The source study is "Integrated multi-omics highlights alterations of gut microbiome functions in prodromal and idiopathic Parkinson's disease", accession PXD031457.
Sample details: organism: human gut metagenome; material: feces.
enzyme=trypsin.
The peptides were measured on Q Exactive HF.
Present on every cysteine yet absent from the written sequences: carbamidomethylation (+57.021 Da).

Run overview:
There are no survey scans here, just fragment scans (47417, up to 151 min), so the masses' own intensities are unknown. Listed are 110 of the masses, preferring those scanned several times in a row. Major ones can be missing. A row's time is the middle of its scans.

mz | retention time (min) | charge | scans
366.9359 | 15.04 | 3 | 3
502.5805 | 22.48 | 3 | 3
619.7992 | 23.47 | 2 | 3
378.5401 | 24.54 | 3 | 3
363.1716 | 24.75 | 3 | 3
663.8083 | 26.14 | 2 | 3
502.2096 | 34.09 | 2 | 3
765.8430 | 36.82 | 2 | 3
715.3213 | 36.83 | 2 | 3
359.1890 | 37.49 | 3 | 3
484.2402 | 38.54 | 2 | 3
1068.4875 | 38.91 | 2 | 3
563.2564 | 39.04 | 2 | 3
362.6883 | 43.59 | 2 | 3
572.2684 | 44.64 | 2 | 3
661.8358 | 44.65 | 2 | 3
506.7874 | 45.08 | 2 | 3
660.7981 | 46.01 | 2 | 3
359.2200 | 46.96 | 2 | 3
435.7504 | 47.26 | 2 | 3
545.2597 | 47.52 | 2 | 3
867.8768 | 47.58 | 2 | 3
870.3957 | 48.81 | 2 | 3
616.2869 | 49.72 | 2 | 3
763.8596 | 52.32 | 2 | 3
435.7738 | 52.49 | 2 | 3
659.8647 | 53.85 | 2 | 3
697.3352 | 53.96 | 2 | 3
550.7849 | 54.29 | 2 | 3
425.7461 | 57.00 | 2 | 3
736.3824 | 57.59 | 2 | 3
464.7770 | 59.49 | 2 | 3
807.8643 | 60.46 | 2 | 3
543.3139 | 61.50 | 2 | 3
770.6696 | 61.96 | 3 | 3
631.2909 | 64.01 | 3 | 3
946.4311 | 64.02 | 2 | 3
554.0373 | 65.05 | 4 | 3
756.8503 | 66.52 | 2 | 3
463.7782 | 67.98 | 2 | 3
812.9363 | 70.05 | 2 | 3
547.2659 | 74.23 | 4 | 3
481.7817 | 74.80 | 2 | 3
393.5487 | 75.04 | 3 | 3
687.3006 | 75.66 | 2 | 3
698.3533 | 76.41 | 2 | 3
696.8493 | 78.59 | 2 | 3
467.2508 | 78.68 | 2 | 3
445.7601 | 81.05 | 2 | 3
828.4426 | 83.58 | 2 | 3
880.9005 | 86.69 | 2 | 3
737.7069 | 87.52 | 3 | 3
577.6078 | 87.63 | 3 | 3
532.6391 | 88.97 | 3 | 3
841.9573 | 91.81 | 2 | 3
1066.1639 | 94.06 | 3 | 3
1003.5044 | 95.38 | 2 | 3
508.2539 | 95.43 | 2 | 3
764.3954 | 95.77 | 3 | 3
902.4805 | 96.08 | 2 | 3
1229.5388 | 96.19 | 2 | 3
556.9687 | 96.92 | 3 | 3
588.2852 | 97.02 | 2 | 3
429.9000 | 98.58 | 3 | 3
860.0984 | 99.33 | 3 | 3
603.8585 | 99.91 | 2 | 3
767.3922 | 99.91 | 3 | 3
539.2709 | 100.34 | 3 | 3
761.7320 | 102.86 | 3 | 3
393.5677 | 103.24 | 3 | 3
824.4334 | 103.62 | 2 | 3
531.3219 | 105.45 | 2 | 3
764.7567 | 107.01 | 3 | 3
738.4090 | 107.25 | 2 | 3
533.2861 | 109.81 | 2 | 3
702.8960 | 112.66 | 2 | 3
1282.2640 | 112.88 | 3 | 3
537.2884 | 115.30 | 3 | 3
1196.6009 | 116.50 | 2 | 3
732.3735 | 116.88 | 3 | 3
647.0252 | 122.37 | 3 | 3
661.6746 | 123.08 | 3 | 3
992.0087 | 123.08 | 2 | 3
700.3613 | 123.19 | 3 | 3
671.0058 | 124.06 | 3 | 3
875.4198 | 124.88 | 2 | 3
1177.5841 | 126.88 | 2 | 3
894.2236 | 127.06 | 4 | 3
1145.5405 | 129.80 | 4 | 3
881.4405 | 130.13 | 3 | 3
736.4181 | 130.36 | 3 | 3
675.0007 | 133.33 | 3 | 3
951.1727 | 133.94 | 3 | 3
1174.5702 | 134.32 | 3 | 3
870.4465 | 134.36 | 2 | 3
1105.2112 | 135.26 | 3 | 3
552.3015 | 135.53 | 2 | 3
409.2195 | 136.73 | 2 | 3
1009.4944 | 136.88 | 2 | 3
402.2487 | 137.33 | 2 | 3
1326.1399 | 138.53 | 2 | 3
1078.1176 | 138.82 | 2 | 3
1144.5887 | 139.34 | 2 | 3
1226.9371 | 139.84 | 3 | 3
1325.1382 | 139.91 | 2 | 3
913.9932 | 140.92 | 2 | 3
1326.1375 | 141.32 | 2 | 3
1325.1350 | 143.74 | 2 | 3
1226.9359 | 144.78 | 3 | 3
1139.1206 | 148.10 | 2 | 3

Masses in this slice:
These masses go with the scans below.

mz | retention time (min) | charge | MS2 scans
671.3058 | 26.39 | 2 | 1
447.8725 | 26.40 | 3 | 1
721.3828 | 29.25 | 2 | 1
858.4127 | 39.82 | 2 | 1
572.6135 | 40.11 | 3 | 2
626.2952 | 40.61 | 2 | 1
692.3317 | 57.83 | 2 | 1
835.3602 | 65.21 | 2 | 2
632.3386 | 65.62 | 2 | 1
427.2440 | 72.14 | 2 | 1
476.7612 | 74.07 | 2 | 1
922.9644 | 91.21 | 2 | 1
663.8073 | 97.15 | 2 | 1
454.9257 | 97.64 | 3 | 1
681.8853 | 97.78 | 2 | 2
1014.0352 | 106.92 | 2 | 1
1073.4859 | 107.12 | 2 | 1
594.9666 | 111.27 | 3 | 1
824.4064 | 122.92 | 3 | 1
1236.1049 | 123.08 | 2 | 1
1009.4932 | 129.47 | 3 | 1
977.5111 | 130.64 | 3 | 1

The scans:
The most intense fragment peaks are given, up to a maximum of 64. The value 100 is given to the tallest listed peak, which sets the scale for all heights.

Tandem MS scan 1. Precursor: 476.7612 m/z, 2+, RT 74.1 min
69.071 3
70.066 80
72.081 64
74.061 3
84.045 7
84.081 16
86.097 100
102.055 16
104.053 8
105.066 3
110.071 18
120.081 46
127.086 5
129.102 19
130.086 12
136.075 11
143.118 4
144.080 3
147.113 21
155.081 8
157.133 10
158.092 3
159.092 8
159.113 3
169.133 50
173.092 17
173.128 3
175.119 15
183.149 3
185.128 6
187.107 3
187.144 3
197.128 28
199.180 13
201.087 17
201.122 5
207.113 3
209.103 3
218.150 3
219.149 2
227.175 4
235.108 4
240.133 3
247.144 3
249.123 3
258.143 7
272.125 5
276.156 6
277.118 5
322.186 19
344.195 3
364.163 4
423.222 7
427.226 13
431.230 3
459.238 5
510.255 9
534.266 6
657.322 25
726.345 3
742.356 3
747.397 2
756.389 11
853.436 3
Peptide candidates: {"VPVFSFEK": "99%"}
Peak identities: y1 at 147.113 | y2 at 276.156 | y3 at 423.222 | y4 at 510.255 | y5 at 657.322 | y6 at 756.389 | y7 at 853.436 | y7^2+ at 427.226 | b2 at 197.128 | y1-H2O at 129.102 | y1-NH3 at 130.086 | y2-H2O at 258.143 | a2 at 169.133 | internal-FS-CO at 207.113 | internal-VF-CO at 219.149 | internal-FS at 235.108 | internal-VF at 247.144 | internal-FE-CO at 249.123 | internal-FE at 277.118 | internal-PVF at 344.195 | internal-PVFS at 431.230 | imm(P) at 70.066 | imm(V) at 72.081 | imm(E-H2O) at 84.045 | imm(K-NH3) at 84.081 | imm(E) at 102.055 | imm(F) at 120.081

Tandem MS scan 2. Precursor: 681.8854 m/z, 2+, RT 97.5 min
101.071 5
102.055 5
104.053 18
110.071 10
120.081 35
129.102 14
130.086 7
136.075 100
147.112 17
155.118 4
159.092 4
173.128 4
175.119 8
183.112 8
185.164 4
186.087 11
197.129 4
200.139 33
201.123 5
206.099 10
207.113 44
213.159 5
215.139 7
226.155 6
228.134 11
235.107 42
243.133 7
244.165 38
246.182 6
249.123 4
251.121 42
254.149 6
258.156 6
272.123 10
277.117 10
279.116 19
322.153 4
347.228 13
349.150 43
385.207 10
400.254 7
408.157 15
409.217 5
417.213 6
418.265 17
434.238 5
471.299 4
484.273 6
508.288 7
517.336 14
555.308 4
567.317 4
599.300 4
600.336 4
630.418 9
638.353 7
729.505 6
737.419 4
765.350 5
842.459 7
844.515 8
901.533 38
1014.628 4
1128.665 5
Peptide candidates: {"YANIGDVIVATVK": "99%"}
Peak identities: y1 at 147.112 | y2 at 246.182 | y3 at 347.228 | y4 at 418.265 | y5 at 517.336 | y6 at 630.418 | y8 at 844.515 | y9 at 901.533 | y10 at 1014.628 | y11 at 1128.665 | b2 at 235.107 | b3 at 349.150 | y1-H2O at 129.102 | y1-NH3 at 130.086 | y4-H2O at 400.254 | a2 at 207.113 | internal-TV-CO at 173.128 | internal-TV-H2O at 183.112 | internal-VI-CO at 185.164 | internal-AN at 186.087 | internal-NI-CO at 200.139 | internal-TV at 201.123 | internal-VI at 213.159 | internal-NI at 228.134 | internal-GDV at 272.123 | internal-IGDV at 385.207 | imm(Y) at 136.075

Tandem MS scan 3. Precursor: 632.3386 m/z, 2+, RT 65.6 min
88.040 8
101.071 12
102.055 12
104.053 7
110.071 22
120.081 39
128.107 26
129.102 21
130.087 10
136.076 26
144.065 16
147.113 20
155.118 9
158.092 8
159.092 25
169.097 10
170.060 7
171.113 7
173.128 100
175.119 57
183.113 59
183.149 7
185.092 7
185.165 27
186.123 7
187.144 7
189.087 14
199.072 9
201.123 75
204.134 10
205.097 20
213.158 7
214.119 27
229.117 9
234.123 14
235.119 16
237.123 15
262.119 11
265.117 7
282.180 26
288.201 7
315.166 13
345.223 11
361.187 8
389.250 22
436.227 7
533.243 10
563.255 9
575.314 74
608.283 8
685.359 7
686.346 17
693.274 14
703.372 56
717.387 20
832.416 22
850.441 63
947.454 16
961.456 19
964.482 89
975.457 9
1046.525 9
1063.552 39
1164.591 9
Peptide candidates: {"VTVNFQGETLR": "99%"}
Peak identities: y1 at 175.119 | y2 at 288.201 | y3 at 389.250 | y5 at 575.314 | y6 at 703.372 | y7 at 850.441 | y8 at 964.482 | y9 at 1063.552 | y10 at 1164.591 | b2 at 201.123 | y1-NH3 at 158.092 | y6-H2O at 685.359 | y6-NH3 at 686.346 | y8-NH3 at 947.454 | y9-NH3 at 1046.525 | b2-H2O at 183.113 | b3-H2O at 282.180 | a2 at 173.128 | internal-VN-CO at 186.123 | internal-VN at 214.119 | internal-NF-CO at 234.123 | internal-NF at 262.119 | internal-TVN at 315.166 | internal-VNF at 361.187 | imm(Q) at 101.071 | imm(E) at 102.055 | imm(F) at 120.081
Probably co-isolated: FGVEDGSVEGLR [z=2] - b2 at 205.097 | y3 at 345.223 | y7 at 717.387 | y8 at 832.416 | y9 at 961.456

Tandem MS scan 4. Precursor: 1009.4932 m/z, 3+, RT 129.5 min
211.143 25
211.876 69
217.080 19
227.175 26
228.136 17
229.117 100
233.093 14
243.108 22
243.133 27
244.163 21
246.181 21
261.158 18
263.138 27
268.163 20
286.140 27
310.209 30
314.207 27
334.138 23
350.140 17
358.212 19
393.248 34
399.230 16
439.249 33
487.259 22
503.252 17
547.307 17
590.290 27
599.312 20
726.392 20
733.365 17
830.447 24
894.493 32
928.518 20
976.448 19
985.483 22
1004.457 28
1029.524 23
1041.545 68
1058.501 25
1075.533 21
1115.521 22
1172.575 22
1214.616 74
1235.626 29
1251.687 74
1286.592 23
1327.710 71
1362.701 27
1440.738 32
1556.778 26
Peptide candidates: unassigned

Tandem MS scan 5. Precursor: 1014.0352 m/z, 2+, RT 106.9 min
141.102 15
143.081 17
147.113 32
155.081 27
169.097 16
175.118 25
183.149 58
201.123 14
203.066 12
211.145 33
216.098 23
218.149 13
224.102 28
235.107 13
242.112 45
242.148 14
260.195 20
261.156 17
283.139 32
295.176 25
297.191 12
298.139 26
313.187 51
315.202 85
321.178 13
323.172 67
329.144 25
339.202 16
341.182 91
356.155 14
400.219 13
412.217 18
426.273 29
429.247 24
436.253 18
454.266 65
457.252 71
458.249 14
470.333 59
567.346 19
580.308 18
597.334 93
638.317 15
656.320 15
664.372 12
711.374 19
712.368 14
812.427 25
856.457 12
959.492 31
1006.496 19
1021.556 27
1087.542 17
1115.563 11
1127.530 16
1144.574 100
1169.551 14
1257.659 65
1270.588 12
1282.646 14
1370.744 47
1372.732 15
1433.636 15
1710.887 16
Peptide candidates: {"DSIPGSVILGQFTNPANPAK via the M+1 peak": "99%"}
Peak identities: y1 at 147.113 | y2 at 218.149 | y3 at 315.202 | y4 at 429.247 | y6 at 597.334 | y7 at 711.374 | y8 at 812.427 | y9 at 959.492 | y10 at 1087.542 | y11 at 1144.574 | y12 at 1257.659 | y13 at 1370.744 | y17 at 1710.887 | b2 at 203.066 | b7 at 656.320 | y2-NH3 at 201.123 | y3-H2O at 297.191 | y4-NH3 at 412.217 | y6-NH3 at 580.308 | y11-NH3 at 1127.530 | b3-H2O at 298.139 | b7-H2O at 638.317 | internal-PGS-H2O at 224.102 | internal-PGS at 242.112 | internal-NPA at 283.139 | internal-PGSV at 341.182 | internal-PGSVI at 454.266 | internal-PGSVIL at 567.346

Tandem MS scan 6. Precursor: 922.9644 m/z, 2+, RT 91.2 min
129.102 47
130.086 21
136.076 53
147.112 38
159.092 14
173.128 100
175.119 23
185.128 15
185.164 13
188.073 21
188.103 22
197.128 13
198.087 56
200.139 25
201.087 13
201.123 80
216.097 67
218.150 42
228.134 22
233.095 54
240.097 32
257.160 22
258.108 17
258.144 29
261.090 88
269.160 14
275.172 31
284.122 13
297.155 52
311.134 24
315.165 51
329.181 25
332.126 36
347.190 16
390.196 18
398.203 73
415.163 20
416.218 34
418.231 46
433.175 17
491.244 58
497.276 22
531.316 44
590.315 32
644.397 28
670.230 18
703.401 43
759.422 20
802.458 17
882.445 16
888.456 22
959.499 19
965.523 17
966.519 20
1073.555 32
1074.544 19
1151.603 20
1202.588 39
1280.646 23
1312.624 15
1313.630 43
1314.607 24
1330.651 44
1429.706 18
Peptide candidates: {"TVNTVQENAEDILAEAK": "99%"}
Peak identities: y1 at 147.112 | y2 at 218.150 | y3 at 347.190 | y4 at 418.231 | y5 at 531.316 | y6 at 644.397 | y7 at 759.422 | y8 at 888.456 | y9 at 959.499 | y10 at 1073.555 | y11 at 1202.588 | y12 at 1330.651 | y13 at 1429.706 | b2 at 201.123 | b3 at 315.165 | b4 at 416.218 | b12 at 1314.607 | y1-H2O at 129.102 | y1-NH3 at 130.086 | y2-H2O at 200.139 | y3-H2O at 329.181 | y12-H2O at 1312.624 | y12-NH3 at 1313.630 | b3-H2O at 297.155 | b4-H2O at 398.203 | b5-H2O at 497.276 | a2 at 173.128 | internal-LA at 185.128 | internal-NT-CO at 188.103 | internal-NT-H2O at 198.087 | internal-AE at 201.087 | internal-NT at 216.097 | internal-VQ at 228.134 | internal-QE-H2O at 240.097 | internal-QE at 258.108

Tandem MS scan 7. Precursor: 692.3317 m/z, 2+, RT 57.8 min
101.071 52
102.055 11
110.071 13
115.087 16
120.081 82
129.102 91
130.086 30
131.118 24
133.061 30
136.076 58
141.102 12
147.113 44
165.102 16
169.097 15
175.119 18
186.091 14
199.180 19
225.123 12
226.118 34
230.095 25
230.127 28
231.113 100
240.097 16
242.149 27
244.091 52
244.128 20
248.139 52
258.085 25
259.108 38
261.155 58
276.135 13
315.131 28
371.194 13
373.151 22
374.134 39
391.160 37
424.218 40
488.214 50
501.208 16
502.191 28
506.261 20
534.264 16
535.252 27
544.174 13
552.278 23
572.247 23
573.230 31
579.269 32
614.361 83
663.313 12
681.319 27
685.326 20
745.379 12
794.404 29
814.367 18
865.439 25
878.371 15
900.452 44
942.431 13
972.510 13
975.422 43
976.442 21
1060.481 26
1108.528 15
Peptide candidates: {"QFDQALEQYNK": "99%"}
Peak identities: y1 at 147.113 | y2 at 261.155 | y3 at 424.218 | y4 at 552.278 | y5 at 681.319 | y6 at 794.404 | y7 at 865.439 | y9 at 1108.528 | b2 at 276.135 | b3 at 391.160 | y1-H2O at 129.102 | y1-NH3 at 130.086 | y2-NH3 at 244.128 | y4-H2O at 534.264 | y4-NH3 at 535.252 | y5-H2O at 663.313 | b2-NH3 at 259.108 | b3-H2O at 373.151 | b3-NH3 at 374.134 | b4-H2O at 501.208 | b4-NH3 at 502.191 | b5-H2O at 572.247 | b5-NH3 at 573.230 | b6-H2O at 685.326 | b7-H2O at 814.367 | b8-H2O at 942.431 | a1 at 101.071 | a2 at 248.139 | internal-DQ at 244.091 | internal-DQA at 315.131 | internal-LEQ at 371.194 | imm(E) at 102.055 | imm(F) at 120.081 | imm(Y) at 136.076

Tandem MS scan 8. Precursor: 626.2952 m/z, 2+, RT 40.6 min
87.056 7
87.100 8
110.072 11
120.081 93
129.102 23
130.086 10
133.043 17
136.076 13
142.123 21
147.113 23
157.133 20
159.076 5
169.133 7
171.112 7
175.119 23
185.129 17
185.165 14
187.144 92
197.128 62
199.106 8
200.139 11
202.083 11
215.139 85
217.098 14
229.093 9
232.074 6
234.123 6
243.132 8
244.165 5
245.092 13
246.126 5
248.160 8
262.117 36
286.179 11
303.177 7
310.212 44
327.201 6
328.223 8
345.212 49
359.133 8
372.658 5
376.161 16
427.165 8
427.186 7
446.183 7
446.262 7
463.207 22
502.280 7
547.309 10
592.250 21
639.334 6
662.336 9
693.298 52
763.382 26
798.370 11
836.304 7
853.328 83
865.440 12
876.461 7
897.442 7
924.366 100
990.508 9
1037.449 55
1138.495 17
Peptide candidates: {"ITLACTECQR": "99%"}
Peak identities: y1 at 175.119 | y2 at 303.177 | y3 at 463.207 | y4 at 592.250 | y5 at 693.298 | y6 at 853.328 | y6^2+ at 427.165 | y7 at 924.366 | y8 at 1037.449 | y9 at 1138.495 | b2 at 215.139 | b3 at 328.223 | y3-NH3 at 446.183 | y6-NH3 at 836.304 | b2-H2O at 197.128 | b3-H2O at 310.212 | a2 at 187.144 | internal-LA-CO at 157.133 | internal-LA at 185.129 | internal-AC at 232.074 | imm(C(cam)) at 133.043

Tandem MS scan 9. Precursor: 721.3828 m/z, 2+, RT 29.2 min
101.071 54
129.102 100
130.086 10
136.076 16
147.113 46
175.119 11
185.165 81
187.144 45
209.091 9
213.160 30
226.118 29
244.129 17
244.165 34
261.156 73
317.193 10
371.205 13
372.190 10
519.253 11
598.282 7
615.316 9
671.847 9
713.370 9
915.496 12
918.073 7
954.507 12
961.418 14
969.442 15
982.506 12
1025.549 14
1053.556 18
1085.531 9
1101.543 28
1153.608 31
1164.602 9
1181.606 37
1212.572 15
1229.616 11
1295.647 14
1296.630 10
Peptide candidates: {"VLQGERPMAAQNK": "99%"}
Peak identities: y1 at 147.113 | y2 at 261.156 | y8 at 915.496 | y10 at 1101.543 | y11 at 1229.616 | y11^2+ at 615.316 | y12^2+ at 671.847 | b2 at 213.160 | b9 at 982.506 | b10 at 1053.556 | b11 at 1181.606 | b12 at 1295.647 | y1-H2O at 129.102 | y1-NH3 at 130.086 | y2-NH3 at 244.129 | y3-H2O at 371.205 | y3-NH3 at 372.190 | y11-NH3 at 1212.572 | b11-NH3 at 1164.602 | a2 at 185.165 | a10 at 1025.549 | a11 at 1153.608 | imm(Q) at 101.071

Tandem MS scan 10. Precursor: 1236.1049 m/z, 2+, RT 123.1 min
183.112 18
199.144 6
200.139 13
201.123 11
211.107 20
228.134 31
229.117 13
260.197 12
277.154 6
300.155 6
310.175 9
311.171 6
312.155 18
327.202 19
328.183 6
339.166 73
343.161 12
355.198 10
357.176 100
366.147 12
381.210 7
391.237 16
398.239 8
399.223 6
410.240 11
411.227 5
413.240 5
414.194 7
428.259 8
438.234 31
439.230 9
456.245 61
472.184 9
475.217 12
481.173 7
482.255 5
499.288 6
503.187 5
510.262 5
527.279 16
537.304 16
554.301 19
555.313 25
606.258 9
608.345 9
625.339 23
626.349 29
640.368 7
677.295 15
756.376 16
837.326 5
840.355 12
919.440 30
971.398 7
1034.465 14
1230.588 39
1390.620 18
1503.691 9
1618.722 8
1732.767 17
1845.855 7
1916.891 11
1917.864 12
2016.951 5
Peptide candidates: {"EVQVVAINDLCPVDYMAYMLK": "99%"}
Peak identities: y2 at 260.197 | y3 at 391.237 | y4 at 554.301 | y5 at 625.339 | y6 at 756.376 | y7 at 919.440 | y8 at 1034.465 | y10 at 1230.588 | y11 at 1390.620 | y12 at 1503.691 | y13 at 1618.722 | y14 at 1732.767 | y15 at 1845.855 | y16 at 1916.891 | b2 at 229.117 | b3 at 357.176 | b4 at 456.245 | b5 at 555.313 | b6 at 626.349 | b2-H2O at 211.107 | b3-H2O at 339.166 | b4-H2O at 438.234 | b5-H2O at 537.304 | b6-H2O at 608.345 | a2 at 201.123 | internal-VV at 199.144 | internal-VQ-CO at 200.139 | internal-VQ at 228.134 | internal-PVD at 312.155 | internal-VQV at 327.202 | internal-IND at 343.161 | internal-YMA at 366.147 | internal-QVVA at 398.239 | internal-AIND at 414.194 | internal-CPVD at 472.184 | internal-PVDY at 475.217 | internal-DYMA at 481.173 | internal-PVDYM at 606.258 | internal-PVDYMA at 677.295

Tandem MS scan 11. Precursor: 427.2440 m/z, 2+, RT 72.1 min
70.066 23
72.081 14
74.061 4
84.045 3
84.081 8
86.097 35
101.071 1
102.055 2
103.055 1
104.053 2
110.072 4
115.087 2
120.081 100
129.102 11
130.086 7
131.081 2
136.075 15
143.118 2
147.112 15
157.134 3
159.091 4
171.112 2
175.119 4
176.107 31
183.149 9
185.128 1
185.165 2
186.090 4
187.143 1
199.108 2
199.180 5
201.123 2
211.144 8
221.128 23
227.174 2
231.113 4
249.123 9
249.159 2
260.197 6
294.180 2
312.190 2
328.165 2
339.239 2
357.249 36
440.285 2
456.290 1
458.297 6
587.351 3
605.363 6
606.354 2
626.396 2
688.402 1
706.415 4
Peptide candidates: {"FTFTPLK": "99%"}
Peak identities: y1 at 147.112 | y2 at 260.197 | y3 at 357.249 | y4 at 458.297 | y5 at 605.363 | y6 at 706.415 | b2 at 249.123 | y1-H2O at 129.102 | y1-NH3 at 130.086 | y3-H2O at 339.239 | y4-H2O at 440.285 | y5-H2O at 587.351 | y5-H2O^2+ at 294.180 | y6-H2O at 688.402 | b2-H2O at 231.113 | a2 at 221.128 | internal-TP-CO at 171.112 | internal-PL-CO at 183.149 | internal-TP at 199.108 | internal-PL at 211.144 | internal-TPL at 312.190 | imm(P) at 70.066 | imm(T) at 74.061 | imm(K-NH3) at 84.081 | imm(L/I) at 86.097 | imm(F) at 120.081

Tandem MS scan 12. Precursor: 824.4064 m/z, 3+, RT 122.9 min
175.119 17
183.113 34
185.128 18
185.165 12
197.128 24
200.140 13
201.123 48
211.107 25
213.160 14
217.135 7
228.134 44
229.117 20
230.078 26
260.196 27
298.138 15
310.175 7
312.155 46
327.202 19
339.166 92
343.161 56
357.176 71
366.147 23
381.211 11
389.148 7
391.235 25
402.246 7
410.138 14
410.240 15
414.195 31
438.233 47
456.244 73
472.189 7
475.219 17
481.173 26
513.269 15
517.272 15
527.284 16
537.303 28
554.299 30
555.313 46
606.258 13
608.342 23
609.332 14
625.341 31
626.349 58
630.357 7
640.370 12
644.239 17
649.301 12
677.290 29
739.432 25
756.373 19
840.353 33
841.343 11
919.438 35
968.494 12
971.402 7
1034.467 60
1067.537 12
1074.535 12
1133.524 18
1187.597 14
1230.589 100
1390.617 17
The same neutral mass as scan 10, in a different charge state and at about the same time. The peaks in common include scan 10's y3, y4, y5, y6, y7, y8, y10 and y11.
Peptide candidates: {"EVQVVAINDLCPVDYMAYMLK": "99%"}
Peak identities: y2 at 260.196 | y3 at 391.235 | y4 at 554.299 | y5 at 625.341 | y6 at 756.373 | y7 at 919.438 | y8 at 1034.467 | y9 at 1133.524 | y10 at 1230.589 | y11 at 1390.617 | b2 at 229.117 | b3 at 357.176 | b4 at 456.244 | b5 at 555.313 | b6 at 626.349 | b7 at 739.432 | b9 at 968.494 | b2-H2O at 211.107 | b3-H2O at 339.166 | b4-H2O at 438.233 | b5-H2O at 537.303 | b6-H2O at 608.342 | a2 at 201.123 | internal-AI at 185.128 | internal-PV at 197.128 | internal-VQ-CO at 200.140 | internal-VQ at 228.134 | internal-ND at 230.078 | internal-PVD at 312.155 | internal-VQV at 327.202 | internal-IND at 343.161 | internal-YMA at 366.147 | internal-DLC at 389.148 | internal-DYM at 410.138 | internal-AIND at 414.195 | internal-CPVD at 472.189 | internal-PVDY at 475.219 | internal-DYMA at 481.173 | internal-PVDYM at 606.258 | internal-PVDYMA at 677.290

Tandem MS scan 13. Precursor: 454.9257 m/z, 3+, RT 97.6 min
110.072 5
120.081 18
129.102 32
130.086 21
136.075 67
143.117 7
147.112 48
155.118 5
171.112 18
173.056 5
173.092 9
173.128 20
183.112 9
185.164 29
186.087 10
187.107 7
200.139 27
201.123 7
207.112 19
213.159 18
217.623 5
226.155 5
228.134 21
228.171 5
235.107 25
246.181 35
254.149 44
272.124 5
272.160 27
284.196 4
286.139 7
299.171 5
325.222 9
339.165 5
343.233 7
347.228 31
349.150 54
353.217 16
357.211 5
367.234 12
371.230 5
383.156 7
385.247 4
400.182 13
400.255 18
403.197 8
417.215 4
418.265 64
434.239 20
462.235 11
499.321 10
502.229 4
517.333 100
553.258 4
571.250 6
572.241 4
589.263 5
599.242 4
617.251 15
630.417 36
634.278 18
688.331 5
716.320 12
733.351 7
The same neutral mass as scan 2, in a different charge state and at about the same time. Shared peaks include that scan's b2, b3, y1, y2, y3, y4, y5 and y6.
Peptide candidates: {"YANIGDVIVATVK": "99%"}
Peak identities: y1 at 147.112 | y2 at 246.181 | y3 at 347.228 | y4 at 418.265 | y5 at 517.333 | y6 at 630.417 | b2 at 235.107 | b3 at 349.150 | b4 at 462.235 | b6 at 634.278 | b7 at 733.351 | y1-H2O at 129.102 | y1-NH3 at 130.086 | y2-H2O at 228.171 | y4-H2O at 400.255 | y4-NH3^2+ at 201.123 | y5-H2O at 499.321 | b5-NH3 at 502.229 | b6-NH3 at 617.251 | b7-NH3 at 716.320 | a2 at 207.112 | a4 at 434.239 | internal-IG-CO at 143.117 | internal-IG at 171.112 | internal-GD at 173.056 | internal-AT at 173.092 | internal-VI-CO at 185.164 | internal-AN at 186.087 | internal-NI-CO at 200.139 | internal-VI at 213.159 | internal-NI at 228.134 | internal-VAT-H2O at 254.149 | internal-GDV at 272.124 | internal-VAT at 272.160 | internal-IVA at 284.196 | internal-IGD at 286.139 | internal-ANI at 299.171 | internal-VATV at 371.230 | internal-IVAT at 385.247 | internal-NIGD at 400.182 | imm(Y) at 136.075

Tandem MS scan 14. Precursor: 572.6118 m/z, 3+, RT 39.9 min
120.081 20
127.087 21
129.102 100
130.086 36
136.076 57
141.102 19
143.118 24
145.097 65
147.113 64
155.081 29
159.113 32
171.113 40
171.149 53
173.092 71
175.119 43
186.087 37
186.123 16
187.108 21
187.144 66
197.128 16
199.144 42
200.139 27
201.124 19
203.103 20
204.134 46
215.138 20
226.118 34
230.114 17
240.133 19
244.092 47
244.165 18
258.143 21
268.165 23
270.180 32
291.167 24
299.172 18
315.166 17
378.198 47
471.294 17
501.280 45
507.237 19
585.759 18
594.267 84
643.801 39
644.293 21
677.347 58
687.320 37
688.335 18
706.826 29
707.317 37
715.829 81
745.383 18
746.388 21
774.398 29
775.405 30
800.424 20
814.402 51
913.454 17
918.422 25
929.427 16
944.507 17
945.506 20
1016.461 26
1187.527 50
Peptide candidates: {"ATIGSVGNSDHGLESSGK": "99%"}
Peak identities: y1 at 147.113 | y2 at 204.134 | y3 at 291.167 | y4 at 378.198 | y5 at 507.237 | y7 at 677.347 | y8 at 814.402 | y9 at 929.427 | y10 at 1016.461 | y12 at 1187.527 | y12^2+ at 594.267 | y13^2+ at 643.801 | y14^2+ at 687.320 | y15^2+ at 715.829 | b2 at 173.092 | y1-H2O at 129.102 | y1-NH3 at 130.086 | y2-H2O at 186.123 | y2-NH3 at 187.108 | y12-NH3^2+ at 585.759 | y15-H2O^2+ at 706.826 | y15-NH3^2+ at 707.317 | b2-H2O at 155.081 | b3-H2O at 268.165 | a2 at 145.097 | internal-IG-CO at 143.118 | internal-IG at 171.113 | internal-TI-CO at 187.144 | internal-TI-H2O at 197.128 | internal-TI at 215.138 | internal-IGS-H2O at 240.133 | internal-IGS at 258.143

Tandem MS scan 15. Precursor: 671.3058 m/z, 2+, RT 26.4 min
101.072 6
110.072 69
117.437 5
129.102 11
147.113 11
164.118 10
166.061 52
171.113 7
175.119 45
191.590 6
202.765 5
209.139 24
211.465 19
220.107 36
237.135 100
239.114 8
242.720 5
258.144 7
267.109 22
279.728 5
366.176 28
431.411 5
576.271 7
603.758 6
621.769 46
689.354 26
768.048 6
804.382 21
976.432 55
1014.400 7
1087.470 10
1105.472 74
Peptide candidates: {"VHEGDDLTNADR": "99%"}
Peak identities: y1 at 175.119 | y5 at 576.271 | y6 at 689.354 | y7 at 804.382 | y9 at 976.432 | y10 at 1105.472 | y11^2+ at 621.769 | b2 at 237.135 | b3 at 366.176 | y10-H2O at 1087.470 | a2 at 209.139 | internal-HE-CO at 239.114 | internal-HE at 267.109 | imm(H) at 110.072

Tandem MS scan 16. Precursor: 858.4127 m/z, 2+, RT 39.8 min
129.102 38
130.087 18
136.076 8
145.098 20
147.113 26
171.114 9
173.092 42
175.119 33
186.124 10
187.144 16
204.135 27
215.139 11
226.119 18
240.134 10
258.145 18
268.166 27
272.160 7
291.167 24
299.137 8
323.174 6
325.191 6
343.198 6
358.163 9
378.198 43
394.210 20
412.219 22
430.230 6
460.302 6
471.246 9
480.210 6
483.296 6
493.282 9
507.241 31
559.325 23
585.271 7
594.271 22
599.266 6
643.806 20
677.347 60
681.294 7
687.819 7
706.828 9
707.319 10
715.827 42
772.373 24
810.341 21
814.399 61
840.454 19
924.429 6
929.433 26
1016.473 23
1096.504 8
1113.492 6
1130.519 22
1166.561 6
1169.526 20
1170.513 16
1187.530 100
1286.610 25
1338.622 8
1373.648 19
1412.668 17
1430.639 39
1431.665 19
Same neutral mass as scan 14, in a different charge state and at about the same time. Shared peaks include scan 14's y7, y8, y9, y10, y12, y12^2+, y13^2+ and y15^2+.
Peptide candidates: {"ATIGSVGNSDHGLESSGK": "99%"}
Peak identities: y1 at 147.113 | y2 at 204.135 | y3 at 291.167 | y4 at 378.198 | y5 at 507.241 | y7 at 677.347 | y8 at 814.399 | y9 at 929.433 | y10 at 1016.473 | y11 at 1130.519 | y12 at 1187.530 | y12^2+ at 594.271 | y13 at 1286.610 | y13^2+ at 643.806 | y14 at 1373.648 | y15 at 1430.639 | y15^2+ at 715.827 | y16^2+ at 772.373 | b2 at 173.092 | b4 at 343.198 | b5 at 430.230 | b12 at 1096.504 | b14 at 1338.622 | y1-H2O at 129.102 | y1-NH3 at 130.087 | y2-H2O at 186.124 | y11-NH3 at 1113.492 | y12-H2O at 1169.526 | y12-NH3 at 1170.513 | y12-H2O^2+ at 585.271 | y15-H2O^2+ at 706.828 | y15-NH3^2+ at 707.319 | b3-H2O at 268.166 | b4-H2O at 325.191 | b5-H2O at 412.219 | a2 at 145.098 | internal-IG at 171.114 | internal-TI-CO at 187.144 | internal-TI at 215.139 | internal-IGS-H2O at 240.134 | internal-IGS at 258.145 | internal-TIG at 272.160

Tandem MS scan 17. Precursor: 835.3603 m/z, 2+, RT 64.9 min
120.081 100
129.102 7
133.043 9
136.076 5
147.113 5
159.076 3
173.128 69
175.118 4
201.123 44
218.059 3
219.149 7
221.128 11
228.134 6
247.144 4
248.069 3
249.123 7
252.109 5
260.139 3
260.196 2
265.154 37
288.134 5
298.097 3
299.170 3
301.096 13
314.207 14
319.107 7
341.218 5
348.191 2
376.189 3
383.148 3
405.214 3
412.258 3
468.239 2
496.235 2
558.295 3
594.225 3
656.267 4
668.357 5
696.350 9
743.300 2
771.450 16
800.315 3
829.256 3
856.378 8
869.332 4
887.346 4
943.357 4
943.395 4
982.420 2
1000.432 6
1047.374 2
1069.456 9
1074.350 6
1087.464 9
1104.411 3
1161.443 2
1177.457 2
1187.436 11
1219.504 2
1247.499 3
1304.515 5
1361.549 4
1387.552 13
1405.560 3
Peptide candidates: {"TVLMNHCSGSCGTFV": "99%"}
Peak identities: y2 at 265.154 | b2 at 201.123 | b3 at 314.207 | b6 at 696.350 | b7 at 856.378 | b9 at 1000.432 | b10 at 1087.464 | b11 at 1247.499 | b12 at 1304.515 | b13 at 1405.560 | y2-H2O at 247.144 | y3-H2O at 348.191 | y4-H2O at 405.214 | b9-H2O at 982.420 | b10-H2O at 1069.456 | b13-H2O at 1387.552 | a2 at 173.128 | a6 at 668.357 | a11 at 1219.504 | internal-GT at 159.076 | internal-CG at 218.059 | internal-TF-CO at 221.128 | internal-CS at 248.069 | internal-TF at 249.123 | internal-NH at 252.109 | internal-HC at 298.097 | internal-CGT-H2O at 301.096 | internal-CGT at 319.107 | internal-MNH at 383.148 | internal-LMNH at 496.235 | imm(F) at 120.081 | imm(C(cam)) at 133.043

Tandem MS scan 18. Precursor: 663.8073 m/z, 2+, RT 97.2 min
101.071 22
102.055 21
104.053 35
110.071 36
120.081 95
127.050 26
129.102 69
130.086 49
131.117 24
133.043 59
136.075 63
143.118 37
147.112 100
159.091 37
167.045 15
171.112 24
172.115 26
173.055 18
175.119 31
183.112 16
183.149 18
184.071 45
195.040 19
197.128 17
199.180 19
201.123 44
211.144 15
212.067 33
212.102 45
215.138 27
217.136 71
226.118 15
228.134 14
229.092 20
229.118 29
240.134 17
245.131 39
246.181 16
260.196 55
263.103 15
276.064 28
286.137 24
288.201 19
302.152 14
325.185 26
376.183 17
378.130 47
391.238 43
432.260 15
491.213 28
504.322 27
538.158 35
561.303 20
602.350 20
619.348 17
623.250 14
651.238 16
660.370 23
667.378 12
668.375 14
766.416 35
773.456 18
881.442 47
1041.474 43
Peptide candidates: {"GDICDFDLMLK": "99%"}
Peak identities: y1 at 147.112 | y2 at 260.196 | y3 at 391.238 | y4 at 504.322 | y5 at 619.348 | y6 at 766.416 | y7 at 881.442 | y8 at 1041.474 | b2 at 173.055 | b3 at 286.137 | y1-H2O at 129.102 | y1-NH3 at 130.086 | internal-DFD at 378.130 | internal-DFDL at 491.213 | internal-CDFD at 538.158 | imm(M) at 104.053 | imm(F) at 120.081 | imm(C(cam)) at 133.043

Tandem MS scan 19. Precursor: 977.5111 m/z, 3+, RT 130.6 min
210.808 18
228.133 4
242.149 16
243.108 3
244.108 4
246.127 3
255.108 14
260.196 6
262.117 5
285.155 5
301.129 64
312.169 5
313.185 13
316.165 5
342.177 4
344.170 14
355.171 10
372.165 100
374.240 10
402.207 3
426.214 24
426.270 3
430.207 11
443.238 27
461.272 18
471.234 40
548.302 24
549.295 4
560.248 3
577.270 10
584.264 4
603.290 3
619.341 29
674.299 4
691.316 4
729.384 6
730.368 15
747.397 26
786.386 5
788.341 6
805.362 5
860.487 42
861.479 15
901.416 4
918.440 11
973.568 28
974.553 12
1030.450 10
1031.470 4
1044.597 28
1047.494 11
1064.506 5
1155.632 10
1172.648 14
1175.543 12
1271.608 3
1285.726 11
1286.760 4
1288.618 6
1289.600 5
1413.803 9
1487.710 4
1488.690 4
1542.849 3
Peptide candidates: {"GGWAVPAFNFNNLEQLQAIIQASSNLK": "99%"}
Peak identities: y2 at 260.196 | y3 at 374.240 | y4 at 461.272 | y5 at 548.302 | y6 at 619.341 | y7 at 747.397 | y8 at 860.487 | y9 at 973.568 | y10 at 1044.597 | y11 at 1172.648 | y12 at 1285.726 | y13 at 1413.803 | y14 at 1542.849 | b3 at 301.129 | b4 at 372.165 | b5 at 471.234 | b8 at 786.386 | b10 at 1047.494 | y7-H2O at 729.384 | y7-NH3 at 730.368 | y11-NH3 at 1155.632 | a4 at 344.170 | a5 at 443.238 | internal-NL at 228.133 | internal-QL at 242.149 | internal-GW at 244.108 | internal-FN at 262.117 | internal-LQA at 313.185 | internal-PAF at 316.165 | internal-NNL at 342.177 | internal-LQAI at 426.270 | internal-PAFN at 430.207 | internal-PAFNFN at 691.316

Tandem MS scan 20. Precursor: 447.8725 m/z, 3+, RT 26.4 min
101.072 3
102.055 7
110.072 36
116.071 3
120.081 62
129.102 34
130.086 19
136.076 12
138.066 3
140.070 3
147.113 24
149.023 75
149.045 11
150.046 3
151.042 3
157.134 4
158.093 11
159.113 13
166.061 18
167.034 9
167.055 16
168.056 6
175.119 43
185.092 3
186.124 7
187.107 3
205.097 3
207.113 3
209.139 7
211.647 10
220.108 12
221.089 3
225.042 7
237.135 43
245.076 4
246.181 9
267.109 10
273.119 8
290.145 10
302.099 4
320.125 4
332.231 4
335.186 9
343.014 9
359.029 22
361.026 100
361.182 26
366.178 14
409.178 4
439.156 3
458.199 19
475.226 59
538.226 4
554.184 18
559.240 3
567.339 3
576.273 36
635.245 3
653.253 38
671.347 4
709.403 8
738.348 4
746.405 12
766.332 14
The same neutral mass as scan 15, at another charge and at about the same time. The peaks in common include that scan's b2, b3, y1 and y5.
Peptide candidates: {"VHEGDDLTNADR": "99%"}
Peak identities: y1 at 175.119 | y2 at 290.145 | y3 at 361.182 | y4 at 475.226 | y5 at 576.273 | b2 at 237.135 | b3 at 366.178 | b5 at 538.226 | b6 at 653.253 | b7 at 766.332 | y1-NH3 at 158.093 | y2-NH3 at 273.119 | y4-NH3 at 458.199 | y6-H2O at 671.347 | b6-H2O at 635.245 | a2 at 209.139 | internal-EGD at 302.099 | internal-HEGD at 439.156 | imm(E) at 102.055 | imm(H) at 110.072

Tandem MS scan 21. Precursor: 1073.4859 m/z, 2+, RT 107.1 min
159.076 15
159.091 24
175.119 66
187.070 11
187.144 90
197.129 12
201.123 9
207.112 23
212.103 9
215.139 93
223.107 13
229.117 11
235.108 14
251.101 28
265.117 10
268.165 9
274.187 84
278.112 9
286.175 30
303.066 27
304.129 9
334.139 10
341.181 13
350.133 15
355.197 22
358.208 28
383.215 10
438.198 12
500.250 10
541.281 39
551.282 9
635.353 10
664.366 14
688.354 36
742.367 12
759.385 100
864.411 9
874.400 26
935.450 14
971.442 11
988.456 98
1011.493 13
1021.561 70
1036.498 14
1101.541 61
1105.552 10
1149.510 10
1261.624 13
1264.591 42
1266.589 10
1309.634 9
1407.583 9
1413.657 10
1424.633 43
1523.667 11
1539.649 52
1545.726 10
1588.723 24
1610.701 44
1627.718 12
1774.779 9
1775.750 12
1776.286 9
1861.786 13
Peptide candidates: {"TLASYADCYINDAFGTAHR": "99%"}
Peak identities: y1 at 175.119 | y3 at 383.215 | y5 at 541.281 | y6 at 688.354 | y7 at 759.385 | y8 at 874.400 | y9 at 988.456 | y10 at 1101.541 | y10^2+ at 551.282 | y11 at 1264.591 | y12 at 1424.633 | y13 at 1539.649 | y14 at 1610.701 | b2 at 215.139 | b3 at 286.175 | y7-NH3 at 742.367 | y9-NH3 at 971.442 | y12-NH3 at 1407.583 | b2-H2O at 197.129 | b3-H2O at 268.165 | b4-H2O at 355.197 | a2 at 187.144 | internal-AS at 159.076 | internal-AD at 187.070 | internal-YA-CO at 207.112 | internal-SY-CO at 223.107 | internal-YA at 235.108 | internal-SY at 251.101 | internal-DAF at 334.139 | internal-YAD at 350.133

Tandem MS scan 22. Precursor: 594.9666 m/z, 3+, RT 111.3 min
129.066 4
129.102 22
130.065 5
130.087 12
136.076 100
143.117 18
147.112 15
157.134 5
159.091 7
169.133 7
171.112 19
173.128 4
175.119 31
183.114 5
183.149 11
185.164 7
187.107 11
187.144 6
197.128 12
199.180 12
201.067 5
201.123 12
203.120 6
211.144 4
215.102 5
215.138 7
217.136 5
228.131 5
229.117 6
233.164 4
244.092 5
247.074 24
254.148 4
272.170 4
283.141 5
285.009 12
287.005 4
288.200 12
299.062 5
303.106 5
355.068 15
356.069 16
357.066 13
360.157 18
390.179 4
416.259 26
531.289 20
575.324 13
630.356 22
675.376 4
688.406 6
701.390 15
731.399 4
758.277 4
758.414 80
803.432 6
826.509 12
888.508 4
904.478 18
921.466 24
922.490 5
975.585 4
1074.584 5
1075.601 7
Peptide candidates: {"MDILGANFYGAVDQIR": "99%"}
Peak identities: y1 at 175.119 | y2 at 288.200 | y3 at 416.259 | y4 at 531.289 | y5 at 630.356 | y6 at 701.390 | y7 at 758.414 | y8 at 921.466 | b2 at 247.074 | b3 at 360.157 | internal-GA at 129.066 | internal-LG-CO at 143.117 | internal-LG at 171.112 | internal-VD-CO at 187.107 | internal-DI-CO at 201.123 | internal-VD at 215.102 | internal-GAV at 228.131 | internal-DI at 229.117 | internal-DQ at 244.092 | internal-GANF at 390.179 | imm(Y) at 136.076

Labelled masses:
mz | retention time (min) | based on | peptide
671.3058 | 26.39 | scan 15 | VHEGDDLTNADR
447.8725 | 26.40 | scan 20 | VHEGDDLTNADR
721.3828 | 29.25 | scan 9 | VLQGERPMAAQNK
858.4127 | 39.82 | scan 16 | ATIGSVGNSDHGLESSGK
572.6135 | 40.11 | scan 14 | ATIGSVGNSDHGLESSGK
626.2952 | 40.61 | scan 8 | ITLACTECQR
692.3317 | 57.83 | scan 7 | QFDQALEQYNK
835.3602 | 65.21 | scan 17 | TVLMNHCSGSCGTFV
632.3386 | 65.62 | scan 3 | VTVNFQGETLR
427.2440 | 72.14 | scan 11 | FTFTPLK
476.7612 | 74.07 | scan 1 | VPVFSFEK
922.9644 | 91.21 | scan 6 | TVNTVQENAEDILAEAK
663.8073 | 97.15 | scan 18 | GDICDFDLMLK
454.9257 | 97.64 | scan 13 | YANIGDVIVATVK
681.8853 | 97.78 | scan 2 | YANIGDVIVATVK
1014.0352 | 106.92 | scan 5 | DSIPGSVILGQFTNPANPAK via the M+1 peak
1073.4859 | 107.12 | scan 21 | TLASYADCYINDAFGTAHR
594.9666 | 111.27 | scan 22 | MDILGANFYGAVDQIR
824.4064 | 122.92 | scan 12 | EVQVVAINDLCPVDYMAYMLK
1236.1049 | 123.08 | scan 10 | EVQVVAINDLCPVDYMAYMLK
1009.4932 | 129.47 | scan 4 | not assigned
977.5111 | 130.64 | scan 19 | GGWAVPAFNFNNLEQLQAIIQASSNLK